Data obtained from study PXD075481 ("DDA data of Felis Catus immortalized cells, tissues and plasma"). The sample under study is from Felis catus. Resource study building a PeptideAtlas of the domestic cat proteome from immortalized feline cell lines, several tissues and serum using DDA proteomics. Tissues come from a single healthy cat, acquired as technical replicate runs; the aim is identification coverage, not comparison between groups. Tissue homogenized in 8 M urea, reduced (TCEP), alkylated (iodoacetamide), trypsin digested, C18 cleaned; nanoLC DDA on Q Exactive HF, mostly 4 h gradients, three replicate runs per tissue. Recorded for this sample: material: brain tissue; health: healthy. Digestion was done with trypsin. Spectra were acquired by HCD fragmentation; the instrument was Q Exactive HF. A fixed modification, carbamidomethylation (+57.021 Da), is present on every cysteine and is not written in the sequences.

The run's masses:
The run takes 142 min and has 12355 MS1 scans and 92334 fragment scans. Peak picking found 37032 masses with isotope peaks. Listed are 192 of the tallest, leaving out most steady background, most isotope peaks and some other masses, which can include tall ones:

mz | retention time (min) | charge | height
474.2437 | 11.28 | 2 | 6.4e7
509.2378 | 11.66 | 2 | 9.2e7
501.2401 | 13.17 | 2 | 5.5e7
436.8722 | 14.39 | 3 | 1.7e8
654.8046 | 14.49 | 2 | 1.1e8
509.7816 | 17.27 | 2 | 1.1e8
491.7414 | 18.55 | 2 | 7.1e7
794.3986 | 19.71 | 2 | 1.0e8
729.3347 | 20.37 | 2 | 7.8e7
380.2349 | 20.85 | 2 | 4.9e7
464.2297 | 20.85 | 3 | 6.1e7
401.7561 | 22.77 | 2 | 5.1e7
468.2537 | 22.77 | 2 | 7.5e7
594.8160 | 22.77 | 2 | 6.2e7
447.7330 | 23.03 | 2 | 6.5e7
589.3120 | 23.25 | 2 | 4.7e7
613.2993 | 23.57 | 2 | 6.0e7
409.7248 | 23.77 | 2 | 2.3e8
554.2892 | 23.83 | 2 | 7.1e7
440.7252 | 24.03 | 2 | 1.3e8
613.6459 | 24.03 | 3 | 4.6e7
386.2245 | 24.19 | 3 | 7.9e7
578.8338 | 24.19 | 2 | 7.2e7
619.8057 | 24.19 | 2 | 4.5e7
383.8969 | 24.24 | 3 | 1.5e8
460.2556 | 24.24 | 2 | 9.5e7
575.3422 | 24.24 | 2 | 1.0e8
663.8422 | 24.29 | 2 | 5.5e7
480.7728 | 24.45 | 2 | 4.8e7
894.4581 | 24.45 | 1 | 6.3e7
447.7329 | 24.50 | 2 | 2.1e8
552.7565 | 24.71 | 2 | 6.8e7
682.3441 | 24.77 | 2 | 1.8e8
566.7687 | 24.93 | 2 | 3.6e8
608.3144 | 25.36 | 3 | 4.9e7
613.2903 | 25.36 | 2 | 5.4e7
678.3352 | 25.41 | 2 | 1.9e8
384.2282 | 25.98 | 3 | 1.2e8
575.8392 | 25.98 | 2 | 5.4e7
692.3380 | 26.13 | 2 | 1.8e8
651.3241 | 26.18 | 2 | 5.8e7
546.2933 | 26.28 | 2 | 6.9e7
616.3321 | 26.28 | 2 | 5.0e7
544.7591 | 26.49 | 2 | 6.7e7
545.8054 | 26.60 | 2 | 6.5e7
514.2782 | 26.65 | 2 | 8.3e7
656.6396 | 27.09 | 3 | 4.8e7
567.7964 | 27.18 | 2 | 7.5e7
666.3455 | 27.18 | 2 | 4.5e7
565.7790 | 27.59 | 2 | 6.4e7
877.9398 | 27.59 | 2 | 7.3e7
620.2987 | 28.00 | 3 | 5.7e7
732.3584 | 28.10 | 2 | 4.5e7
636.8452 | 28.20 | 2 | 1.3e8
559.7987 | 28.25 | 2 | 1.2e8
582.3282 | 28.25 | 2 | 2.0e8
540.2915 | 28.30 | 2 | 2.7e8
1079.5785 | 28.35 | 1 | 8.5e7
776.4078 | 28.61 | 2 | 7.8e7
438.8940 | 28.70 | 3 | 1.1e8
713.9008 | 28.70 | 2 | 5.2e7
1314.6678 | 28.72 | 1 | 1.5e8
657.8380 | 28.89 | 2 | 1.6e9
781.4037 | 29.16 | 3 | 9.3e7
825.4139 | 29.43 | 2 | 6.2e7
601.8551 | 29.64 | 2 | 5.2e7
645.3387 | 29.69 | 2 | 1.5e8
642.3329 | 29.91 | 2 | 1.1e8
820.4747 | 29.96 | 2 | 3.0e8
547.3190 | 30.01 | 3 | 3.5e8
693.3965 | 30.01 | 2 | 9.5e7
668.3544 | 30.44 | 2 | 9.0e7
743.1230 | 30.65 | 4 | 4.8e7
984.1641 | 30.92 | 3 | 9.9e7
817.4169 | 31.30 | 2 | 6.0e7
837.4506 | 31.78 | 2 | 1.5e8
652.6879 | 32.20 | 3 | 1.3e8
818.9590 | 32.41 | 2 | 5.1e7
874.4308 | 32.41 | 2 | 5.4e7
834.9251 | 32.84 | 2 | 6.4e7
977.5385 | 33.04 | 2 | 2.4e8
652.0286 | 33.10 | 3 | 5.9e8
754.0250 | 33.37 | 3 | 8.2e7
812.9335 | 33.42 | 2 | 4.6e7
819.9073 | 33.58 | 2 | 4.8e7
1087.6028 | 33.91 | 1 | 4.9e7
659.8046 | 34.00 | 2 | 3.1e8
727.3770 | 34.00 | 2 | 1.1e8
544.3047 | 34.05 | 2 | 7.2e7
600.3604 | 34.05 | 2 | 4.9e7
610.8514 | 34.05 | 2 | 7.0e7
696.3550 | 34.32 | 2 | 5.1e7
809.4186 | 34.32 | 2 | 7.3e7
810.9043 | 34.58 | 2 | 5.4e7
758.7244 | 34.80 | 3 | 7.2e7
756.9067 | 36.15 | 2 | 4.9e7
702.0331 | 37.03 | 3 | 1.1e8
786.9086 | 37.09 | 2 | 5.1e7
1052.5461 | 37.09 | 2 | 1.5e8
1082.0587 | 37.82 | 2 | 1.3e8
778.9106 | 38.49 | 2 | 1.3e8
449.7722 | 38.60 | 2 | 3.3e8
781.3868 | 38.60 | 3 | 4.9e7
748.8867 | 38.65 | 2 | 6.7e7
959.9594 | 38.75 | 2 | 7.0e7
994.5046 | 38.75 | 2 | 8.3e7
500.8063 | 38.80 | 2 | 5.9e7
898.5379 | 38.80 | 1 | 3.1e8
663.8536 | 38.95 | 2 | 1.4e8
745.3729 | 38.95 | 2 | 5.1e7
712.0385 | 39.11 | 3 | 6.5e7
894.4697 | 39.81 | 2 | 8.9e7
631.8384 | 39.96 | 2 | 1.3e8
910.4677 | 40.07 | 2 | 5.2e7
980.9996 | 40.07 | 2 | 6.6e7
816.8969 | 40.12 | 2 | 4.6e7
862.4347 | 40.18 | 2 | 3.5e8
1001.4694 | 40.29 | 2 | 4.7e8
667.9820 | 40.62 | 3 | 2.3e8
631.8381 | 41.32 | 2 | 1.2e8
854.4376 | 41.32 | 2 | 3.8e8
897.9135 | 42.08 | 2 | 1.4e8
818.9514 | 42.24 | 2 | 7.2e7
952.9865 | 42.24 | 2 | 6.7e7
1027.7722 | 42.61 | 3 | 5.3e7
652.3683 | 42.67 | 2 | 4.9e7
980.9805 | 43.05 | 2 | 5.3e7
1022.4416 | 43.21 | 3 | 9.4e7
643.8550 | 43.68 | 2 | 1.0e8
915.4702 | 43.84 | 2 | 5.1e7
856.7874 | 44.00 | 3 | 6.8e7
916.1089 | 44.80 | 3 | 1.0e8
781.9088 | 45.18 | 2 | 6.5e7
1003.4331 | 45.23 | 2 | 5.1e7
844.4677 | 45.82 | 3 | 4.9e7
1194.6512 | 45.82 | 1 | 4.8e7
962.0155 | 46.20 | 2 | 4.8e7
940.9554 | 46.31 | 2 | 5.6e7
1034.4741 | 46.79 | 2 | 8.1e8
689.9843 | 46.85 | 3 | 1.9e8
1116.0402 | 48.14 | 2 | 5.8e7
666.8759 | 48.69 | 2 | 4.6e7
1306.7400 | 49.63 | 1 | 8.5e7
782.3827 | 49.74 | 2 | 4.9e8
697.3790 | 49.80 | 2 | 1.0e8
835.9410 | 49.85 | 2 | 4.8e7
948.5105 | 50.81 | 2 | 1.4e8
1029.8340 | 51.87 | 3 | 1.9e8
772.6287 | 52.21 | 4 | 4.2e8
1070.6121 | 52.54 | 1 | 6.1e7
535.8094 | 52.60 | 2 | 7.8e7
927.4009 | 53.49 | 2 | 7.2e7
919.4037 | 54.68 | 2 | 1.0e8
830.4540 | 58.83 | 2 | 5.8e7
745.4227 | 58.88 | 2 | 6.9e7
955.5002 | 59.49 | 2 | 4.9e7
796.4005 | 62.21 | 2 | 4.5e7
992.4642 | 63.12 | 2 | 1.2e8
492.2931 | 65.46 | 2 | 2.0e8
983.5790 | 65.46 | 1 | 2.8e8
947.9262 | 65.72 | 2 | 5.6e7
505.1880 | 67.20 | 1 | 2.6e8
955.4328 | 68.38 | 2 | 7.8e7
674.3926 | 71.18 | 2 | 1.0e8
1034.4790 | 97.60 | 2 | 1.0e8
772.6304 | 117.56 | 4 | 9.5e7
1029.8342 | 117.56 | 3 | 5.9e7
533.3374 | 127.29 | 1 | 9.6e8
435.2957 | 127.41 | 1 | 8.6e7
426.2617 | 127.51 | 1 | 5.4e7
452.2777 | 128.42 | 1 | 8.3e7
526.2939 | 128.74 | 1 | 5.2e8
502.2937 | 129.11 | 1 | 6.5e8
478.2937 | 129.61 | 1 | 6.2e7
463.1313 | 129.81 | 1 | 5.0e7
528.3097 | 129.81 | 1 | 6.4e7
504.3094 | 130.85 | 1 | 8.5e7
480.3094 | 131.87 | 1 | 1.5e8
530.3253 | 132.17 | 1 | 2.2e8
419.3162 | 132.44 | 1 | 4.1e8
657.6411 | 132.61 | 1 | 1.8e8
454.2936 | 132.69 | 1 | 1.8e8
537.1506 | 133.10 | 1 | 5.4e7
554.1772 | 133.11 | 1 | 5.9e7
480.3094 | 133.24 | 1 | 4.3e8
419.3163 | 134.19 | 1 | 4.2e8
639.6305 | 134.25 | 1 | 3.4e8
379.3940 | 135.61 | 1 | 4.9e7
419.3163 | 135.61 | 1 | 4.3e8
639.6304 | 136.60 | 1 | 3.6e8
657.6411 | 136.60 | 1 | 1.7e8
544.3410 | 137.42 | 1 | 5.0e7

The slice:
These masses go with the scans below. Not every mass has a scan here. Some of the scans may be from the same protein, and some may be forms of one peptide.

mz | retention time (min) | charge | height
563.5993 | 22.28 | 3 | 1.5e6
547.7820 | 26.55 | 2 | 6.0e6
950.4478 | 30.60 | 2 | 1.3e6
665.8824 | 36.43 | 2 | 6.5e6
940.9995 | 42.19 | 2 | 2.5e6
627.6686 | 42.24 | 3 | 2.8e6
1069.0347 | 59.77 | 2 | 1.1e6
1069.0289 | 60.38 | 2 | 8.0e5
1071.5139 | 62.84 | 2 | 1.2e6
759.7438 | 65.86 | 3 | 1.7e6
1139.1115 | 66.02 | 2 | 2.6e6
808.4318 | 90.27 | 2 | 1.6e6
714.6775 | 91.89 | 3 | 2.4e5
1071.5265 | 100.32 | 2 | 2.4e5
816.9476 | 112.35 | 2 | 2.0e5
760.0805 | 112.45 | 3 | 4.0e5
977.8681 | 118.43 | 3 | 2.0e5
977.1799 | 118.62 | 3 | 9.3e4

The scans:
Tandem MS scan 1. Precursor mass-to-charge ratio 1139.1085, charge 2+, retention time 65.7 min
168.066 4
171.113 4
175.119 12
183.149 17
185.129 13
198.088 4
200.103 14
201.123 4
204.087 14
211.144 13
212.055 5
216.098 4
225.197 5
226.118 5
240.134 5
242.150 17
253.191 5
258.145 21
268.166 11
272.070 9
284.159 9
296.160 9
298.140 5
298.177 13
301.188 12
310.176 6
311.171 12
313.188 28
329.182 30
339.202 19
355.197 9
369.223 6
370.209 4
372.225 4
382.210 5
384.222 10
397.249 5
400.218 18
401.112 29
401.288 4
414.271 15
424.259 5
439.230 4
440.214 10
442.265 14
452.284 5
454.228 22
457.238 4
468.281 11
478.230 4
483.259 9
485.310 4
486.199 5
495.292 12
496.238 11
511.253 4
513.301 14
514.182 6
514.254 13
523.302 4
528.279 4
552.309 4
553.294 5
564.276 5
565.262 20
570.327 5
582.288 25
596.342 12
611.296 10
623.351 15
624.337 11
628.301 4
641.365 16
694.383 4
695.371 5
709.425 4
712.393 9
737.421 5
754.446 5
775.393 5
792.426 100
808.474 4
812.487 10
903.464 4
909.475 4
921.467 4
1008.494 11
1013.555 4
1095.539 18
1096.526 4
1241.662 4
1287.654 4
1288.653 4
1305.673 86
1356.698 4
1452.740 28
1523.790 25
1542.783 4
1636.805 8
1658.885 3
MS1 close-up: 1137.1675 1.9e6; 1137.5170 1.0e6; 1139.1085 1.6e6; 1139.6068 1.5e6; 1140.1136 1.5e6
Fragment assignments:
int. GL: 171.11
int. PL-CO: 183.15
b2: 185.13
int. ASG-H2O: 198.09
int. AQ: 200.10
int. LS: 201.12
int. PL: 211.14
int. ASG: 216.10
int. SGL-H2O: 240.13
int. QL: 242.15
int. SGL: 258.15
int. PLS: 298.18
a4: 301.19
y2: 310.18
b4-H2O: 311.17
int. LAQ: 313.19
b4: 329.18
int. PIQ: 339.20
int. GLAQ: 370.21
int. AQLA: 384.22
a5: 414.27
b5-H2O: 424.26
b5: 442.27
y4: 454.23
int. PIQGS: 483.26
a6: 485.31
b6-H2O: 495.29
b6: 513.30
int. PLSSE: 514.25
y5-H2O: 564.28
y5-NH3: 565.26
y5: 582.29
b7-H2O: 623.35
b7-NH3: 624.34
b7: 641.37
y6: 695.37
b8-NH3: 737.42
b8: 754.45
y7-NH3: 775.39
y7: 792.43
y8-H2O: 903.46
y17-H2O 2+: 909.48
y8: 921.47
y9: 1008.49
y10: 1095.54
y12-H2O: 1287.65
y12-NH3: 1288.65
y12: 1305.67
y13: 1452.74
y14: 1523.79
Best match: LASGLAQLAFPLSSEPIQGSYK
How sure: confident
Source protein: Alpha-2-macroglobulin (A2M, A0ABI7YCN6)

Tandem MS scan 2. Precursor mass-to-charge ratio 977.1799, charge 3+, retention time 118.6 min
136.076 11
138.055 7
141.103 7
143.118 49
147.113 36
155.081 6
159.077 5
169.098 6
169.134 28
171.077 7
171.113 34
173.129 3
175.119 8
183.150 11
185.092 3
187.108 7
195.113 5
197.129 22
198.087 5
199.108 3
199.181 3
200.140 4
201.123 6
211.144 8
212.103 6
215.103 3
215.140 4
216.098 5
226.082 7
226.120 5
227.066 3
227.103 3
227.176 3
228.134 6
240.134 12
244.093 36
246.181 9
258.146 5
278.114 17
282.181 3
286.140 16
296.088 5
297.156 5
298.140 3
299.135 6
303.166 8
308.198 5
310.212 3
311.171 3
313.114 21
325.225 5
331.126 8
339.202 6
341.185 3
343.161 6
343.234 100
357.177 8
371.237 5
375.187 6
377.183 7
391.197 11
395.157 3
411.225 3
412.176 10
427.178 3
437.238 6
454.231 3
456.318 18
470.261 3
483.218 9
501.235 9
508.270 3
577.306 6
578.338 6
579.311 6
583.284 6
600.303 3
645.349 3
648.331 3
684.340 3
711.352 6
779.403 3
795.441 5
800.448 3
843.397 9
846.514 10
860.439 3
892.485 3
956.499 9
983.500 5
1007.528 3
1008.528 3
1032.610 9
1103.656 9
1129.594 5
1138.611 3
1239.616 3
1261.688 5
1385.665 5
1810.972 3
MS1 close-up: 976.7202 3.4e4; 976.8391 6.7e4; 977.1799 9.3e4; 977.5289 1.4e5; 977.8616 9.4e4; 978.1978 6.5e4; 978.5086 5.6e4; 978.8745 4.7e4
Fragment assignments:
immonium Y: 136.08
a2: 143.12
y1: 147.11
b2: 171.11
y2: 246.18
a3: 258.15
b3: 286.14
int. PEA: 298.14
int. LPV: 310.21
int. DQS-H2O: 313.11
y3-H2O: 325.23
int. DQS: 331.13
int. VDQ: 343.16
y3: 343.23
int. VYN: 377.18
int. YNL: 391.20
y4: 456.32
b5-H2O: 483.22
b5: 501.24
b6-NH3: 583.28
b6: 600.30
y7: 846.51
y17-NH3 2+: 892.49
y9: 1032.61
y10: 1103.66
b10: 1129.59
Best match: AVDQSVLLM[Oxidation]RPEAELSAASVYNLLPVK
How sure: fairly confident
Source protein: Alpha-2-macroglobulin (A2M, A0ABI7YCN6)

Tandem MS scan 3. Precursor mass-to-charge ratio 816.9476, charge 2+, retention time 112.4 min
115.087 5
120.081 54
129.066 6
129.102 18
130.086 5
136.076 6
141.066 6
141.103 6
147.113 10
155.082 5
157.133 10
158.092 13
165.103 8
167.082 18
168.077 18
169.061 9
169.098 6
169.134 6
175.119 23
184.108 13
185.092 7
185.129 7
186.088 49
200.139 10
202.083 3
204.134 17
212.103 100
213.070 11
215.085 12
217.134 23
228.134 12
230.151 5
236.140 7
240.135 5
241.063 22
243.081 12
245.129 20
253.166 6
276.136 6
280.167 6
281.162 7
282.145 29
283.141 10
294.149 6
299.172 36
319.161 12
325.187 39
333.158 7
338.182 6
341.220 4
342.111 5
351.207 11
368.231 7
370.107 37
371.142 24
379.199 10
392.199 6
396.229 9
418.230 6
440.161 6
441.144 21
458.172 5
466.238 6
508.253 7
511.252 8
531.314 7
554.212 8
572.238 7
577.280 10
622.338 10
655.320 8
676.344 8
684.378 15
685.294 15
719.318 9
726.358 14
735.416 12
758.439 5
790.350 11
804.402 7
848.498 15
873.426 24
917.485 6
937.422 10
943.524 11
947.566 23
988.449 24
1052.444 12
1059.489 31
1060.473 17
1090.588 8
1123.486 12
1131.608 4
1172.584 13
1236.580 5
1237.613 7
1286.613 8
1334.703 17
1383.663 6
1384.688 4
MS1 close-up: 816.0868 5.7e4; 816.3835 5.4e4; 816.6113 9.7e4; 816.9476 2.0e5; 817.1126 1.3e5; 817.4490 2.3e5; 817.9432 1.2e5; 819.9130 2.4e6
Fragment assignments:
immonium F: 120.08
y1-H2O: 129.10
y1-NH3: 130.09
y1: 147.11
a2: 158.09
b2-H2O: 168.08
b2-NH3: 169.06
b2: 186.09
y2: 204.13
b3-H2O: 281.16
b3-NH3: 282.15
b3: 299.17
y3: 319.16
int. FGQ: 333.16
int. VQL: 341.22
a4: 368.23
b4-NH3: 379.20
int. PFF: 392.20
b4: 396.23
y4: 418.23
y5: 531.31
int. PFFGQ: 577.28
int. PFFGQV: 676.34
y7: 758.44
y9: 943.52
y10: 1090.59
y12: 1334.70
Best match: QGIPFFGQVQLVDGK
How sure: confident
Source protein: Alpha-2-macroglobulin (A2M, A0ABI7YCN6)
Likely co-fragmented peptide: IAPNLADFAFSM[Oxidation]YR [z=2] - y1 175.12, b2 185.13, y2 338.18, y5 719.32, y6 790.35, y7 937.42, y9 1123.49, y10 1236.58

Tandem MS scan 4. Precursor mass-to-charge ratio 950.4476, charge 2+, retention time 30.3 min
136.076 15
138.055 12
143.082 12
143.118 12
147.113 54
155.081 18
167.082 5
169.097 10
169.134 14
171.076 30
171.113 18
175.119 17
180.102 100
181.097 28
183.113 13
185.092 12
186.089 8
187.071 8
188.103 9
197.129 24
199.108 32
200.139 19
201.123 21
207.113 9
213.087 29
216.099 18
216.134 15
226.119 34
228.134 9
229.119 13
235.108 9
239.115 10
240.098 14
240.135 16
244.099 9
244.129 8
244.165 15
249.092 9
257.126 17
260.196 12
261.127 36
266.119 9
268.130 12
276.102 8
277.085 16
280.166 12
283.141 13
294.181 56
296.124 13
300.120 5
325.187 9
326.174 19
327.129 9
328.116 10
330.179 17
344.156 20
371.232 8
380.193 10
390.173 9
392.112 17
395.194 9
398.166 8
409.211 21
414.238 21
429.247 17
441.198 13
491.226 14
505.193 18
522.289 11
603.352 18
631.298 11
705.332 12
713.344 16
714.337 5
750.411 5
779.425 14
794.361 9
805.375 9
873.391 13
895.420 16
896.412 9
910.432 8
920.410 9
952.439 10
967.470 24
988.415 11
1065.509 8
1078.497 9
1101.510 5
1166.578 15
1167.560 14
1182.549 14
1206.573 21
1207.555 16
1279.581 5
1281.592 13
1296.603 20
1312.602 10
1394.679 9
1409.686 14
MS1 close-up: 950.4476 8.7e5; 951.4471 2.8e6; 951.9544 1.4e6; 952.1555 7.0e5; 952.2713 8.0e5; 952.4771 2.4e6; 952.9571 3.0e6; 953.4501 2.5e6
Fragment assignments:
y1: 147.11
a2: 207.11
b2: 235.11
y2: 260.20
y3-NH3: 371.23
b4: 491.23
y5: 603.35
y6: 750.41
b7: 805.38
y7: 910.43
y8: 967.47
y9-NH3: 1078.50
y10: 1182.55
y11-NH3: 1279.58
y11: 1296.60
y12: 1409.69
Best match: FSQQLNSQGCFSQQIK
How sure: confident
Source protein: Alpha-2-macroglobulin (A2M, A0ABI7YCN6)

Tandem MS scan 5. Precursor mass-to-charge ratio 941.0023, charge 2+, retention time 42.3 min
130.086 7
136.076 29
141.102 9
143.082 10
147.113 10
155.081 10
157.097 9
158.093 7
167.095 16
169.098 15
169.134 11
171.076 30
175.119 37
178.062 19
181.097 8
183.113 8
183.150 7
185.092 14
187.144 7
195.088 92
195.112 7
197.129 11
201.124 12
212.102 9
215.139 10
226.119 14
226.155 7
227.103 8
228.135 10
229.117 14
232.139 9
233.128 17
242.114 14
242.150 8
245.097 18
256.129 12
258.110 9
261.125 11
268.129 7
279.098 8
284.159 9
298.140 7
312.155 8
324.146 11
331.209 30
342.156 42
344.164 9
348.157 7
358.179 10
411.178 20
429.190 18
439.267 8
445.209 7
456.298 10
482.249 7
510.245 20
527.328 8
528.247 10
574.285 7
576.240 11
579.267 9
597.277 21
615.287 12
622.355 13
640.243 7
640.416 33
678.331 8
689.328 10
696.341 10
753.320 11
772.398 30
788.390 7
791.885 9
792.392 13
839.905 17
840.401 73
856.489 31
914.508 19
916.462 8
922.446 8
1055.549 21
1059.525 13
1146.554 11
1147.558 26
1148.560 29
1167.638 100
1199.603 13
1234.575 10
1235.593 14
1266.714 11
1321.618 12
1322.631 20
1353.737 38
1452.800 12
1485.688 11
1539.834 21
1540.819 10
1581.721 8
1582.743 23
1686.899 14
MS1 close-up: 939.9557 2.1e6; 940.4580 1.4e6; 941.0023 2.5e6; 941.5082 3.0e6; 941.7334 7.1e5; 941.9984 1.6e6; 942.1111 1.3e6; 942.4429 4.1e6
Fragment assignments:
y1-NH3: 158.09
a2: 167.10
y1: 175.12
b2: 195.09
int. SVP: 284.16
int. PVD: 312.16
b3-H2O: 324.15
b3: 342.16
b4-H2O: 411.18
b4: 429.19
y4-NH3: 439.27
y4: 456.30
b5-H2O: 510.25
y5: 527.33
b5: 528.25
b6-H2O: 597.28
b6: 615.29
y6: 640.42
b7-H2O: 696.34
y8: 856.49
y11: 1167.64
y12: 1266.71
y13: 1353.74
y14: 1452.80
y15: 1539.83
y16: 1686.90
Best match: GHFSVSVPVDTDIAPIAR
How sure: confident
Source protein: Alpha-2-macroglobulin (A2M, A0ABI7YCN6)

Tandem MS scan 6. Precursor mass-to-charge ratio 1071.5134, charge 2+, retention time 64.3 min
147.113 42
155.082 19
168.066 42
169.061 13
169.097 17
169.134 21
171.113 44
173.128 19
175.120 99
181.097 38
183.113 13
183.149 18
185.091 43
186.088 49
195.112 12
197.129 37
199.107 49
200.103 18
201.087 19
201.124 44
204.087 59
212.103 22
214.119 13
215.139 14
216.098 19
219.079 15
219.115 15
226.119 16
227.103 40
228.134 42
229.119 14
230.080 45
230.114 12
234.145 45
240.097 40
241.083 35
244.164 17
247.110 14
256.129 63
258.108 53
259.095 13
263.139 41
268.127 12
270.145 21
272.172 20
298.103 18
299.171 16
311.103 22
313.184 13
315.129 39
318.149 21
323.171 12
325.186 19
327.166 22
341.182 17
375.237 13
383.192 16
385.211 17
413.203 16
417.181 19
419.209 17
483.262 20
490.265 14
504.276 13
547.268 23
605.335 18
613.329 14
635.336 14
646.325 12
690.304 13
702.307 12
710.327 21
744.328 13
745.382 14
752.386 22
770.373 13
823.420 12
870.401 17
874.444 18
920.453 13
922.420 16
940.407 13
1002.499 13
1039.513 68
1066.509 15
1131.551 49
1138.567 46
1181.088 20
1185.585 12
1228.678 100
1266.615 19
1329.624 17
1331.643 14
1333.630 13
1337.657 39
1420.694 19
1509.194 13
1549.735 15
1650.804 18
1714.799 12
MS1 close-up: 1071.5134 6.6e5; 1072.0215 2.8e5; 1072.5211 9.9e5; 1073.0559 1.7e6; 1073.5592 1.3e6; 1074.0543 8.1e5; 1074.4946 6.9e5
Fragment assignments:
b2-NH3: 169.06
y1: 175.12
b2: 186.09
b3-NH3: 298.10
b3: 315.13
y3: 375.24
y4: 504.28
y5: 605.34
y6: 752.39
y7: 823.42
y9: 1039.51
y10: 1138.57
y11: 1266.62
y12: 1337.66
y15-CH4SO: 1650.80
y15: 1714.80
Best match: GQELTEM[Oxidation]AQVSEAFTETVR
How sure: confident
Source protein: Alpha-2-macroglobulin (A2M, A0ABI7YCN6)

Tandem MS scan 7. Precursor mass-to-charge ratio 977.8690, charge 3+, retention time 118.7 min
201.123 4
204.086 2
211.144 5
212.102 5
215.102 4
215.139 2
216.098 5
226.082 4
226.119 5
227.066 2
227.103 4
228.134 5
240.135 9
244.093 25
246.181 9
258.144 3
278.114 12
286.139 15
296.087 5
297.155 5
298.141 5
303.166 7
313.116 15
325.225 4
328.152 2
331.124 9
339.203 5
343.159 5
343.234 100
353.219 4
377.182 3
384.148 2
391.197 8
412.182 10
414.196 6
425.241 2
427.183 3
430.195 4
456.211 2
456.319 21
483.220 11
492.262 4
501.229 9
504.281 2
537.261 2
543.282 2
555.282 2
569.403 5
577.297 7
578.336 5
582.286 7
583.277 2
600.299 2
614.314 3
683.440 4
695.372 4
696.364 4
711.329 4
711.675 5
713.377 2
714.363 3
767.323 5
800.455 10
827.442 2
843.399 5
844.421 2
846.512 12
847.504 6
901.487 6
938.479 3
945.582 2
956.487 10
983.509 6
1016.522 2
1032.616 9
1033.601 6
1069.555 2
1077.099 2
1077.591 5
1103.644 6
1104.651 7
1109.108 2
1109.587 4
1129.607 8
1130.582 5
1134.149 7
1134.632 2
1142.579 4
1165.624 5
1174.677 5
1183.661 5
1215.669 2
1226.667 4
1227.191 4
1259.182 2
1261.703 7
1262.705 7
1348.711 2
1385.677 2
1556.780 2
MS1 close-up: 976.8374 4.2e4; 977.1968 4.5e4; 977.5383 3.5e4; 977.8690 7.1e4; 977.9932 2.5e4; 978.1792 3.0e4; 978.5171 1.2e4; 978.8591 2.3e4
Fragment assignments:
int. LS: 201.12
int. LP: 211.14
int. VD: 215.10
int. QS: 216.10
int. PE: 227.10
int. NL: 228.13
int. DQ: 244.09
y2: 246.18
a3: 258.14
int. YN: 278.11
b3: 286.14
int. PEA: 298.14
int. DQS-H2O: 313.12
y3-H2O: 325.23
int. DQS: 331.12
int. VDQ: 343.16
y3: 343.23
int. VYN: 377.18
int. YNL: 391.20
b4: 414.20
int. PEAE: 427.18
int. VDQS: 430.20
y4: 456.32
b5-H2O: 483.22
b5: 501.23
int. YNLL: 504.28
y5: 569.40
b6-H2O: 582.29
b6-NH3: 583.28
b6: 600.30
y6: 683.44
b7-H2O: 695.37
b7-NH3: 696.36
b7: 713.38
y7: 846.51
y8: 945.58
b9-NH3: 956.49
y9: 1032.62
y20-CH4SO 2+: 1077.10
y10: 1103.64
y10 iso1: 1104.65
y20 2+: 1109.11
b10: 1129.61
y21 2+: 1165.62
y11: 1174.68
b11: 1226.67
y12: 1261.70
y12 iso1: 1262.71
Best match: AVDQSVLLM[Oxidation]RPEAELSAASVYNLLPVK isolated at M+2
How sure: fairly confident
Source protein: Alpha-2-macroglobulin (A2M, A0ABI7YCN6)

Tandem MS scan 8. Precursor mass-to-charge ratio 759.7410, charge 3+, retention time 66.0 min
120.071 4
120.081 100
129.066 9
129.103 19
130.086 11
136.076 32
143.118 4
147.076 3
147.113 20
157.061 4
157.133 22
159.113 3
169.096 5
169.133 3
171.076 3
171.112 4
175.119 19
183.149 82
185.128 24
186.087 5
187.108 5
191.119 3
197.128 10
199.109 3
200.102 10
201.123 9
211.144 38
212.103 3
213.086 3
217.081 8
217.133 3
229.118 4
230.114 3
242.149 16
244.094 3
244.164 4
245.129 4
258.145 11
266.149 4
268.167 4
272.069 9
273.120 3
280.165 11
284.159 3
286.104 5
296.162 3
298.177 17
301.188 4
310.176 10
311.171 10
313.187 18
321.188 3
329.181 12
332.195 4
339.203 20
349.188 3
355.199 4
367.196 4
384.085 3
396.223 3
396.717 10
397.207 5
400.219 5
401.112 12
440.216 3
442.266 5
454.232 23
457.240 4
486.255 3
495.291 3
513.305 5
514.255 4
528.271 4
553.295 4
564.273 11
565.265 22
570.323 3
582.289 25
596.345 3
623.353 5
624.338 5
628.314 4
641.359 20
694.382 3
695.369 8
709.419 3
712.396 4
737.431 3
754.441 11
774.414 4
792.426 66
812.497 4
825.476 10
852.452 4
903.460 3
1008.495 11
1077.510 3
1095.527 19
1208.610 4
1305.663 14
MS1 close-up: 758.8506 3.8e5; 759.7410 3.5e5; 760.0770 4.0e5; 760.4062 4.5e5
The same neutral mass as scan 1, in a different charge state and at about the same time. Recurring here: that scan's y2, y4, y5, y6, y7, y9, y10 and y12.
Fragment assignments:
immonium F: 120.08
y1-H2O: 129.10
y1-NH3: 130.09
immonium Y: 136.08
int. GL-CO: 143.12
y2-NH3 2+: 147.08
y1: 147.11
a2: 157.13
int. GL: 171.11
int. PL-CO: 183.15
b2: 185.13
int. QG: 186.09
y3 2+: 199.11
int. AQ: 200.10
int. LS: 201.12
int. PL: 211.14
int. SE: 217.08
int. FP-CO: 217.13
int. QL: 242.15
a3: 244.16
int. FP: 245.13
int. SGL: 258.15
int. QGS: 273.12
int. PLS-H2O: 280.17
int. PLS: 298.18
a4: 301.19
y2: 310.18
b4-H2O: 311.17
int. LAQ: 313.19
b4: 329.18
int. LAF: 332.20
int. PIQ: 339.20
int. PIQG: 396.22
y7 2+: 396.72
y3: 397.21
b5: 442.27
y4: 454.23
b6-H2O: 495.29
b6: 513.31
y5-H2O: 564.27
y5-NH3: 565.27
y5: 582.29
b7-H2O: 623.35
b7-NH3: 624.34
b7: 641.36
y6: 695.37
b8-NH3: 737.43
b8: 754.44
y7-H2O: 774.41
y7: 792.43
b9: 825.48
y8-H2O: 903.46
y9: 1008.50
y10-H2O: 1077.51
y10: 1095.53
y11: 1208.61
y12: 1305.66
Best match: LASGLAQLAFPLSSEPIQGSYK
How sure: confident
Source protein: Alpha-2-macroglobulin (A2M, A0ABI7YCN6)

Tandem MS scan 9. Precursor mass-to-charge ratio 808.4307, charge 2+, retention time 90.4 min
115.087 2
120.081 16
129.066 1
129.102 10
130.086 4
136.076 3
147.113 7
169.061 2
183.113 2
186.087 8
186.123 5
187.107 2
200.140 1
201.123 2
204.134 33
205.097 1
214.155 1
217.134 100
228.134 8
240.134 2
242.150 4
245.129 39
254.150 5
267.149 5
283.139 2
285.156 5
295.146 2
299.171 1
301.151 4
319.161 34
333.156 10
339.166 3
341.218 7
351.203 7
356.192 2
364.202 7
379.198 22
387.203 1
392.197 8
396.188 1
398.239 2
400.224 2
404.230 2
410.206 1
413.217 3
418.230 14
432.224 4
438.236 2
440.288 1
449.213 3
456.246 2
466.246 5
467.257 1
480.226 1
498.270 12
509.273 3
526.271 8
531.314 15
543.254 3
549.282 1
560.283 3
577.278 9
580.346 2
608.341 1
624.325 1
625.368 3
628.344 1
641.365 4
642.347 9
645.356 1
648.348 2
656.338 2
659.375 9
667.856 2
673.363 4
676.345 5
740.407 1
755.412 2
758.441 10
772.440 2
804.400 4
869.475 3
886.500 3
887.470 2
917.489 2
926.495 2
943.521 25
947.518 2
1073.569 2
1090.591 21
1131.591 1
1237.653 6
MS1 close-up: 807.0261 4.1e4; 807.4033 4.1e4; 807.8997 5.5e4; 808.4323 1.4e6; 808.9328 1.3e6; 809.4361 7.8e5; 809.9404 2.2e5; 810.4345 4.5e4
Compared with scan 3, this peptide measures about 17.03 Da lighter. Recurring here: scan 3's y1, y2, y3, y4, y5, y7, y9 and y10. Moved by the same mass: that scan's b4 to 379.20.
Fragment assignments:
immonium F: 120.08
y1-H2O: 129.10
y1-NH3: 130.09
y1: 147.11
b2: 169.06
int. GQ: 186.09
y2-H2O: 186.12
y2-NH3: 187.11
int. QV-CO: 200.14
y2: 204.13
int. FG: 205.10
int. QL-CO: 214.16
int. PF-CO: 217.13
int. QV: 228.13
int. QL: 242.15
int. PF: 245.13
a3: 254.15
int. FF-CO: 267.15
int. GQV: 285.16
int. FF: 295.15
y3-H2O: 301.15
y3: 319.16
int. FGQ: 333.16
int. VQL: 341.22
a4: 351.20
int. QVQ: 356.19
b4: 379.20
int. PFF: 392.20
y4-H2O: 400.22
int. GQVQ: 413.22
y4: 418.23
int. FGQV: 432.22
int. VQLV: 440.29
int. QLVD: 456.25
int. FFGQ: 480.23
a5: 498.27
b5: 526.27
y5: 531.31
int. PFFGQ: 577.28
y6-H2O: 641.37
y6-NH3: 642.35
y6: 659.38
y12 2+: 667.86
int. PFFGQV: 676.35
y7: 758.44
y8-NH3: 869.48
y8: 886.50
y9-NH3: 926.50
y9: 943.52
y10-NH3: 1073.57
y10: 1090.59
y11: 1237.65
Best match: [Gln->pyro-Glu]-QGIPFFGQVQLVDGK
How sure: confident
Source protein: Alpha-2-macroglobulin (A2M, A0ABI7YCN6)

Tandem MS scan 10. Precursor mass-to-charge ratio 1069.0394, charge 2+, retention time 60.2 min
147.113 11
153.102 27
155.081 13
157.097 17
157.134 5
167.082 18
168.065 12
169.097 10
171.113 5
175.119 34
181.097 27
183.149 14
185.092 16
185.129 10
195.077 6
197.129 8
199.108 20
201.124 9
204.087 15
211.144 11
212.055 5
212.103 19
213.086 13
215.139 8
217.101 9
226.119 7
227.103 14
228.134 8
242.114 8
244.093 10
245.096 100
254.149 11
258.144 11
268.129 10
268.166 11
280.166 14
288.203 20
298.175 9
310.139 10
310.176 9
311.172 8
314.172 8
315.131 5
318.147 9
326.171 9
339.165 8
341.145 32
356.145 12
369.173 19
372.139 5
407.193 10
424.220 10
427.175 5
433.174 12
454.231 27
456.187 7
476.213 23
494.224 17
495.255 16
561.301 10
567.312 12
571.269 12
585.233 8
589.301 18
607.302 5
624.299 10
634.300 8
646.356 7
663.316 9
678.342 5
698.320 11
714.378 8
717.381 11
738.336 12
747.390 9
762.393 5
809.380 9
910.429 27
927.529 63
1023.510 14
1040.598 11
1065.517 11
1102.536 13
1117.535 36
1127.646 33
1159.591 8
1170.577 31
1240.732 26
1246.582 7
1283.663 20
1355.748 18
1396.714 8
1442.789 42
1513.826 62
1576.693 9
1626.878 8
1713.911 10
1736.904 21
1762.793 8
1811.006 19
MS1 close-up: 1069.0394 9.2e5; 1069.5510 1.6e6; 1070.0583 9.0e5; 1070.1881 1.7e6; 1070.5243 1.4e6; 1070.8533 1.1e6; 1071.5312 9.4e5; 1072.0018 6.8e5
Fragment assignments:
y1: 147.11
b2: 157.10
b3: 254.15
y2: 310.18
y3-NH3: 407.19
y3: 424.22
y4: 495.26
y5: 624.30
y6: 738.34
y7: 809.38
y8: 910.43
y9: 1023.51
y10: 1170.58
y11: 1283.66
Best match: GVPM[Oxidation]PNELIFITANEANYK
How sure: confident
Source protein: Alpha-2-macroglobulin (A2M, A0ABI7YCN6)
Likely co-fragmented peptide: EPTPSIASDISLPIATQELR [z=2] - y1 175.12, b2 227.10, y2 288.20, y5 646.36, y8 927.53, y10 1127.65, y11 1240.73, y12 1355.75, y13 1442.79, y14 1513.83

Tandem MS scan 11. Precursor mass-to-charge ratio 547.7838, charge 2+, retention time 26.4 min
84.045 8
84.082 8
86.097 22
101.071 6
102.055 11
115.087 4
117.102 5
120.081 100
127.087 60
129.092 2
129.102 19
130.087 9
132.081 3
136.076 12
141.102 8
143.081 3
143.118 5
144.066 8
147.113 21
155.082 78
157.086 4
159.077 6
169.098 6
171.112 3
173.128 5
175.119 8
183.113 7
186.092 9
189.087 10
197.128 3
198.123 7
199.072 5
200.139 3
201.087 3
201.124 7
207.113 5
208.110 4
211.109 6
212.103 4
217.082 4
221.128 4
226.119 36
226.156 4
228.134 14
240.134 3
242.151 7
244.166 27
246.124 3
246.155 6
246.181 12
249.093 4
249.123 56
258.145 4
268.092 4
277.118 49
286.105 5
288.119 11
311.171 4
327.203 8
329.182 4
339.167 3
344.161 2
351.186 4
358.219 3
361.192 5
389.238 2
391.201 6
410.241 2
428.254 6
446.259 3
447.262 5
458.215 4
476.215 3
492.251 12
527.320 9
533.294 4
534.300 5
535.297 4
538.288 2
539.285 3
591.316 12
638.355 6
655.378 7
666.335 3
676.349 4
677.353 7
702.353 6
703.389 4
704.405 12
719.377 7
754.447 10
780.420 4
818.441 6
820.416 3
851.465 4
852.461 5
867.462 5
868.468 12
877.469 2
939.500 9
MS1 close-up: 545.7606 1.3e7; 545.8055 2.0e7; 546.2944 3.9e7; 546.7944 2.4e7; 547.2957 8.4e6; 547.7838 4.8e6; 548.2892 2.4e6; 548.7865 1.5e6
Fragment assignments:
immonium E-H2O: 84.05
immonium K-NH3: 84.08
immonium Q: 101.07
immonium E: 102.06
immonium F: 120.08
y1-H2O: 129.10
y1-NH3: 130.09
y1: 147.11
y2-H2O: 226.16
y2: 244.17
a2: 249.12
b2: 277.12
int. QVT-H2O: 311.17
y3-CH4SO: 327.20
int. QVT: 329.18
y6-H2O 2+: 351.19
y3: 391.20
y4-CH4SO: 428.25
int. QVTM[Oxidation]: 476.22
y4: 492.25
y5-CH4SO: 527.32
y5: 591.32
y6-CH4SO: 655.38
y6-NH3: 702.35
y6: 719.38
y7-CH4SO: 754.45
y7: 818.44
Best match: FEVQVTM[Oxidation]PK
How sure: confident
Source protein: Alpha-2-macroglobulin (A2M, A0ABI7YCN6)

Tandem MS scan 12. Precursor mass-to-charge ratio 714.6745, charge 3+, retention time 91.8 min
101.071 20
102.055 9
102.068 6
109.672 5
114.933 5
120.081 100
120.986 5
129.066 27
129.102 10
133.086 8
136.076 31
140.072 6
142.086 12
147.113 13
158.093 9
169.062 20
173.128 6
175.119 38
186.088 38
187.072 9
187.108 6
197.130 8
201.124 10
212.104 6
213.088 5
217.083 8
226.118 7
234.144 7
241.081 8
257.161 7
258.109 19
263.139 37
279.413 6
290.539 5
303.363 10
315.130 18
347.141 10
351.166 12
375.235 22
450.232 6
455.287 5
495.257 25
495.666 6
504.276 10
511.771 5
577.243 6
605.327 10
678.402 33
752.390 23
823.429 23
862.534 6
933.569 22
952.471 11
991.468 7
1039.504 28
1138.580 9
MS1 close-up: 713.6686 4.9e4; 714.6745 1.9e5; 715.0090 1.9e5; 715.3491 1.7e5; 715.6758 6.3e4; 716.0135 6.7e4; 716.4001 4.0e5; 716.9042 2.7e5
Same neutral mass as scan 6, in a different charge state, but 27 min later. Recurring here: scan 6's y1, y3, y4, y5, y6, y7, y9 and y10.
Fragment assignments:
immonium Q: 101.07
immonium E: 102.06
immonium F: 120.08
a2: 158.09
b2-NH3: 169.06
int. TV-CO: 173.13
y1: 175.12
b2: 186.09
int. VS: 187.11
int. TV: 201.12
int. SE: 217.08
y2-NH3: 257.16
int. QE: 258.11
b3: 315.13
int. M[Oxidation]AQ: 347.14
y3: 375.24
y4: 504.28
y5: 605.33
y6: 752.39
y7: 823.43
y8: 952.47
y9: 1039.50
y10: 1138.58
Best match: GQELTEM[Oxidation]AQVSEAFTETVR
How sure: confident
Source protein: Alpha-2-macroglobulin (A2M, A0ABI7YCN6)

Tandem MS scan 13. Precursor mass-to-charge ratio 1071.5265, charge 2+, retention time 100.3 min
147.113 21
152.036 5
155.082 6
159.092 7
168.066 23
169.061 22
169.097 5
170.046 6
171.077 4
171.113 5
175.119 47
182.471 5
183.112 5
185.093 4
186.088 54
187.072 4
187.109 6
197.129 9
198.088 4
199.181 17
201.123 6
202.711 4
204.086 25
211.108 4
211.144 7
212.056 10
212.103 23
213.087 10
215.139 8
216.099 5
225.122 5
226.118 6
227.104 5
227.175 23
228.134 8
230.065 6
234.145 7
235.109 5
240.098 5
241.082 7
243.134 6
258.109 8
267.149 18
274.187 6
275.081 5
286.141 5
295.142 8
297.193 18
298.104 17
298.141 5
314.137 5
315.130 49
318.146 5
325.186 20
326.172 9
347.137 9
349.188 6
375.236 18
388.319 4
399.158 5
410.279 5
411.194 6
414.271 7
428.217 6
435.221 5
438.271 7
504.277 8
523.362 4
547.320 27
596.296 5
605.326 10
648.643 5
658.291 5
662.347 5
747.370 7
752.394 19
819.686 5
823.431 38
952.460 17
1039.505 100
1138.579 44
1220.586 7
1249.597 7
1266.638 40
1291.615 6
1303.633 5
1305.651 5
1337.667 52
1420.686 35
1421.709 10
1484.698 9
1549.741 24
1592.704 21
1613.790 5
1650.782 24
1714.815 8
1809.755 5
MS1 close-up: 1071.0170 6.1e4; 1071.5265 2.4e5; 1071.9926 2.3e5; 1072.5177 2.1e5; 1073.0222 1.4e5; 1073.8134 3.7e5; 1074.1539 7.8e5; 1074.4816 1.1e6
The same precursor as scan 6, but 36 min later. The peaks in common include scan 6's y4, y5, y6, y7, y9, y10, y11 and y12.
Fragment assignments:
b2-NH3: 169.06
int. VS-H2O: 169.10
y1: 175.12
int. TV-H2O: 183.11
b2: 186.09
int. VS: 187.11
int. LT-H2O: 197.13
int. TV: 201.12
int. LT: 215.14
int. EL-H2O: 225.12
int. QV: 228.13
int. QE-H2O: 240.10
int. EL: 243.13
int. QE: 258.11
y2: 274.19
b3-NH3: 298.10
b3: 315.13
int. M[Oxidation]AQ: 347.14
y3: 375.24
b4: 428.22
y4: 504.28
y5: 605.33
y6: 752.39
y7: 823.43
y9: 1039.51
y10: 1138.58
y11-NH3: 1249.60
y11: 1266.64
y12: 1337.67
y13: 1484.70
y14-CH4SO: 1549.74
Best match: GQELTEM[Oxidation]AQVSEAFTETVR
How sure: fairly confident
Source protein: Alpha-2-macroglobulin (A2M, A0ABI7YCN6)

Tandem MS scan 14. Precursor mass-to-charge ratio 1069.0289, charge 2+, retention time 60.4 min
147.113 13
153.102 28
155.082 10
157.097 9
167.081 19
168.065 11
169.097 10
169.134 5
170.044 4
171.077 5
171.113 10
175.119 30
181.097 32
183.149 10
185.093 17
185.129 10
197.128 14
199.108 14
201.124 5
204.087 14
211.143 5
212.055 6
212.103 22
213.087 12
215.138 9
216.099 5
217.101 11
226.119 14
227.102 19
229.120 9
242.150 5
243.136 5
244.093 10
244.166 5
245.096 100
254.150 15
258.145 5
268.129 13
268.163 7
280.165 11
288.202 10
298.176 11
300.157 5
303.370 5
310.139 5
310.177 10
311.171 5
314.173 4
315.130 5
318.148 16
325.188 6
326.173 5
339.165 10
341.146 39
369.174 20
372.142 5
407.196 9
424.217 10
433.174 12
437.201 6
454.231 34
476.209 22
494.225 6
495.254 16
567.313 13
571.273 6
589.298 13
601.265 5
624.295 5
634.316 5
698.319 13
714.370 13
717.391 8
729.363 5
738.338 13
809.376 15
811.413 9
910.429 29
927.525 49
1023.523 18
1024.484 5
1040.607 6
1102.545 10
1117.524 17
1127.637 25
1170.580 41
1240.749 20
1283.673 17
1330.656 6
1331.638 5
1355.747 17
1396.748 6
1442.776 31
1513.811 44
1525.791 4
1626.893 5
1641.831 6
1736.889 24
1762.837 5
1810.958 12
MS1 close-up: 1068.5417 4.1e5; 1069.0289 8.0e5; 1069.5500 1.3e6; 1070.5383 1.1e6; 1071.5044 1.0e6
The same precursor as scan 10 and at about the same time. Recurring here: that scan's y4, y5, y6, y7, y8, y9, y10 and y11.
Fragment assignments:
y1: 147.11
b2: 157.10
b3: 254.15
y2: 310.18
y3-NH3: 407.20
y3: 424.22
y4: 495.25
y5: 624.30
y6: 738.34
y7: 809.38
y14-H2O 2+: 811.41
y8: 910.43
y9: 1023.52
y10: 1170.58
y11: 1283.67
y12: 1396.75
y13: 1525.79
y15: 1736.89
Best match: GVPM[Oxidation]PNELIFITANEANYK
How sure: confident
Source protein: Alpha-2-macroglobulin (A2M, A0ABI7YCN6)
Likely co-fragmented peptide: EPTPSIASDISLPIATQELR [z=2] - y1 175.12, b2 227.10, y2 288.20, y6 717.39, y8 927.53, y9 1040.61, y10 1127.64, y12 1355.75, y13 1442.78

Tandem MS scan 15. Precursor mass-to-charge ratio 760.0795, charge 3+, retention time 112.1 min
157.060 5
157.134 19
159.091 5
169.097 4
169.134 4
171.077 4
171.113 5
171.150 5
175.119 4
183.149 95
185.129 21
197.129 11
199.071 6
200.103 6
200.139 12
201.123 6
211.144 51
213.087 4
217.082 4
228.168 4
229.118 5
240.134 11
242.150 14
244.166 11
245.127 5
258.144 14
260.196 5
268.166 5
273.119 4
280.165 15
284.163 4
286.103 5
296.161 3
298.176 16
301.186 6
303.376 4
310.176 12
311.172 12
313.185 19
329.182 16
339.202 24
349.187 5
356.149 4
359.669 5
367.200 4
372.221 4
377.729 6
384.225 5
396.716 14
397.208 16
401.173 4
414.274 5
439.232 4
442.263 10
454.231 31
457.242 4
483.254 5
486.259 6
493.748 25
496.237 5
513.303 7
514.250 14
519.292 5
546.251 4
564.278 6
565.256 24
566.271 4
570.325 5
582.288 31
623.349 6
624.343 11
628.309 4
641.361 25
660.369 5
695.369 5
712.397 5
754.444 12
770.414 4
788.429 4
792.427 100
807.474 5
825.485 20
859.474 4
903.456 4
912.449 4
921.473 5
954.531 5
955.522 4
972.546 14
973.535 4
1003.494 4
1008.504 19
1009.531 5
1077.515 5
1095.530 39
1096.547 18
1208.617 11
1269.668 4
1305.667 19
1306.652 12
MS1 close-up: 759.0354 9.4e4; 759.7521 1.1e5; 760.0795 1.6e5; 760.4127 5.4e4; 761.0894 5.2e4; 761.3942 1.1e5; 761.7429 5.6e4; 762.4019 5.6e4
Fragment assignments:
a2: 157.13
int. GL: 171.11
int. PL-CO: 183.15
b2: 185.13
int. SE-H2O: 199.07
int. AQ: 200.10
int. LS: 201.12
int. PL: 211.14
int. SE: 217.08
int. SGL-H2O: 240.13
int. QL: 242.15
a3: 244.17
int. FP: 245.13
int. SGL: 258.14
int. QGS: 273.12
int. PLS-H2O: 280.17
int. PLS: 298.18
a4: 301.19
y2: 310.18
b4-H2O: 311.17
int. LAQ: 313.19
b4: 329.18
int. PIQ: 339.20
int. AQLA: 384.23
y7 2+: 396.72
y3: 397.21
a5: 414.27
b5: 442.26
y4: 454.23
int. PIQGS: 483.25
y9-NH3 2+: 496.24
b6: 513.30
int. PLSSE: 514.25
y5-H2O: 564.28
y5-NH3: 565.26
y5: 582.29
b7-H2O: 623.35
b7: 641.36
y6: 695.37
b8: 754.44
y7: 792.43
b9-H2O: 807.47
b9: 825.49
y8-H2O: 903.46
y8: 921.47
b10-H2O: 954.53
b10-NH3: 955.52
b10: 972.55
y9: 1008.50
y10-H2O: 1077.52
y10: 1095.53
y11: 1208.62
y12: 1305.67
Best match: LASGLAQLAFPLSSEPIQGSYK isolated at M+1
How sure: confident
Source protein: Alpha-2-macroglobulin (A2M, A0ABI7YCN6)

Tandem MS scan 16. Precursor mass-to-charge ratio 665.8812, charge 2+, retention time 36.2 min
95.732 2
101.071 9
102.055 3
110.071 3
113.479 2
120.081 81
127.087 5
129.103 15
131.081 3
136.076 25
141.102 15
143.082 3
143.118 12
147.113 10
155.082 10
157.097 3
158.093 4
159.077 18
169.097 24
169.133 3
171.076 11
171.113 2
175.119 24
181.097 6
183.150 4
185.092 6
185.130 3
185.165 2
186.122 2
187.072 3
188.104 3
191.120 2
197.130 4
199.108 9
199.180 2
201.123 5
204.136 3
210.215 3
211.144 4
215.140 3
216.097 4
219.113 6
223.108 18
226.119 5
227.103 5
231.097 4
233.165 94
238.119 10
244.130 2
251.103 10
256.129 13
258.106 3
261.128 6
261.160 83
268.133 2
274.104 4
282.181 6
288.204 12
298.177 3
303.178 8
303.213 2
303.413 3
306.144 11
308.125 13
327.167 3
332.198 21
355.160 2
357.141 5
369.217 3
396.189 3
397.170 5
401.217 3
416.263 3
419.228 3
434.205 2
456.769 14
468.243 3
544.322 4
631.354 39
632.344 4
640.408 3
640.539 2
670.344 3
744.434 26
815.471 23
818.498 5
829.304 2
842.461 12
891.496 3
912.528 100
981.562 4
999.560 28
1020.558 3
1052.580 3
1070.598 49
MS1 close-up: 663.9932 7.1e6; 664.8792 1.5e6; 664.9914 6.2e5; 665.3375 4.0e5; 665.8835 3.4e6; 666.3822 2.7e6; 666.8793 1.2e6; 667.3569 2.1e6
Fragment assignments:
immonium Q: 101.07
immonium F: 120.08
int. AS-CO: 131.08
int. PA-CO: 141.10
int. SP-CO: 157.10
y1-NH3: 158.09
int. AS: 159.08
int. PA: 169.10
y1: 175.12
int. SP: 185.09
int. AI: 185.13
int. SQ-CO: 188.10
int. FA-CO: 191.12
int. IS: 201.12
int. SQ: 216.10
int. FA: 219.11
a2: 233.17
int. ASP-H2O: 238.12
int. ASP: 256.13
b2: 261.16
int. PAI: 282.18
y2: 303.18
int. FAS: 306.14
int. ASPA: 327.17
b3: 332.20
int. SPAI: 369.22
b4-H2O: 401.22
y3: 416.26
b4: 419.23
y8 2+: 456.77
y4: 544.32
y5: 631.35
y6: 744.43
y7: 815.47
y8: 912.53
y9: 999.56
y10-H2O: 1052.58
y10: 1070.60
Best match: LFASPAISQLQR
How sure: confident
Source protein: Alpha-2-macroglobulin (A2M, A0ABI7YCN6)

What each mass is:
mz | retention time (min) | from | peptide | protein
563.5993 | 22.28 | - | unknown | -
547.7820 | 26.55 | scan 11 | FEVQVTM[Oxidation]PK | A2M
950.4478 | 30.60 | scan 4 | FSQQLNSQGCFSQQIK | A2M
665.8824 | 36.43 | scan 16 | LFASPAISQLQR | A2M
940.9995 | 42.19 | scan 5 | GHFSVSVPVDTDIAPIAR | A2M
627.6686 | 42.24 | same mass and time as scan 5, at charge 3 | GHFSVSVPVDTDIAPIAR | A2M
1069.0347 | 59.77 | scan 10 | GVPM[Oxidation]PNELIFITANEANYK | A2M
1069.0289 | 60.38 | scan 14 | GVPM[Oxidation]PNELIFITANEANYK | A2M
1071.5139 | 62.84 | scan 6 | GQELTEM[Oxidation]AQVSEAFTETVR | A2M
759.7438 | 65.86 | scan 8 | LASGLAQLAFPLSSEPIQGSYK | A2M
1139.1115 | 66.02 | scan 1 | LASGLAQLAFPLSSEPIQGSYK | A2M
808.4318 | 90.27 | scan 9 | [Gln->pyro-Glu]-QGIPFFGQVQLVDGK | A2M
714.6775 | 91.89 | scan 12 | GQELTEM[Oxidation]AQVSEAFTETVR | A2M
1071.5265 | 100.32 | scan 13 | GQELTEM[Oxidation]AQVSEAFTETVR | A2M
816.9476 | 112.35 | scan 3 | QGIPFFGQVQLVDGK | A2M
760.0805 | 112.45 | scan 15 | LASGLAQLAFPLSSEPIQGSYK isolated at M+1 | A2M
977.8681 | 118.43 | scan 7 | AVDQSVLLM[Oxidation]RPEAELSAASVYNLLPVK isolated at M+2 | A2M
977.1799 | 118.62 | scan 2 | AVDQSVLLM[Oxidation]RPEAELSAASVYNLLPVK | A2M

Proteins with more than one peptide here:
- Scans 1, 2, 3, 4, 5, 6, 7, 8, 9, 10, 11, 12, 13, 14, 15 and 16: 9 peptides of Alpha-2-macroglobulin (A2M, A0ABI7YCN6). These scans cover residues 172-193, 218-226, 279-294, 350-383, 511-528, 588-614 and 694-724 of its 1464 residues.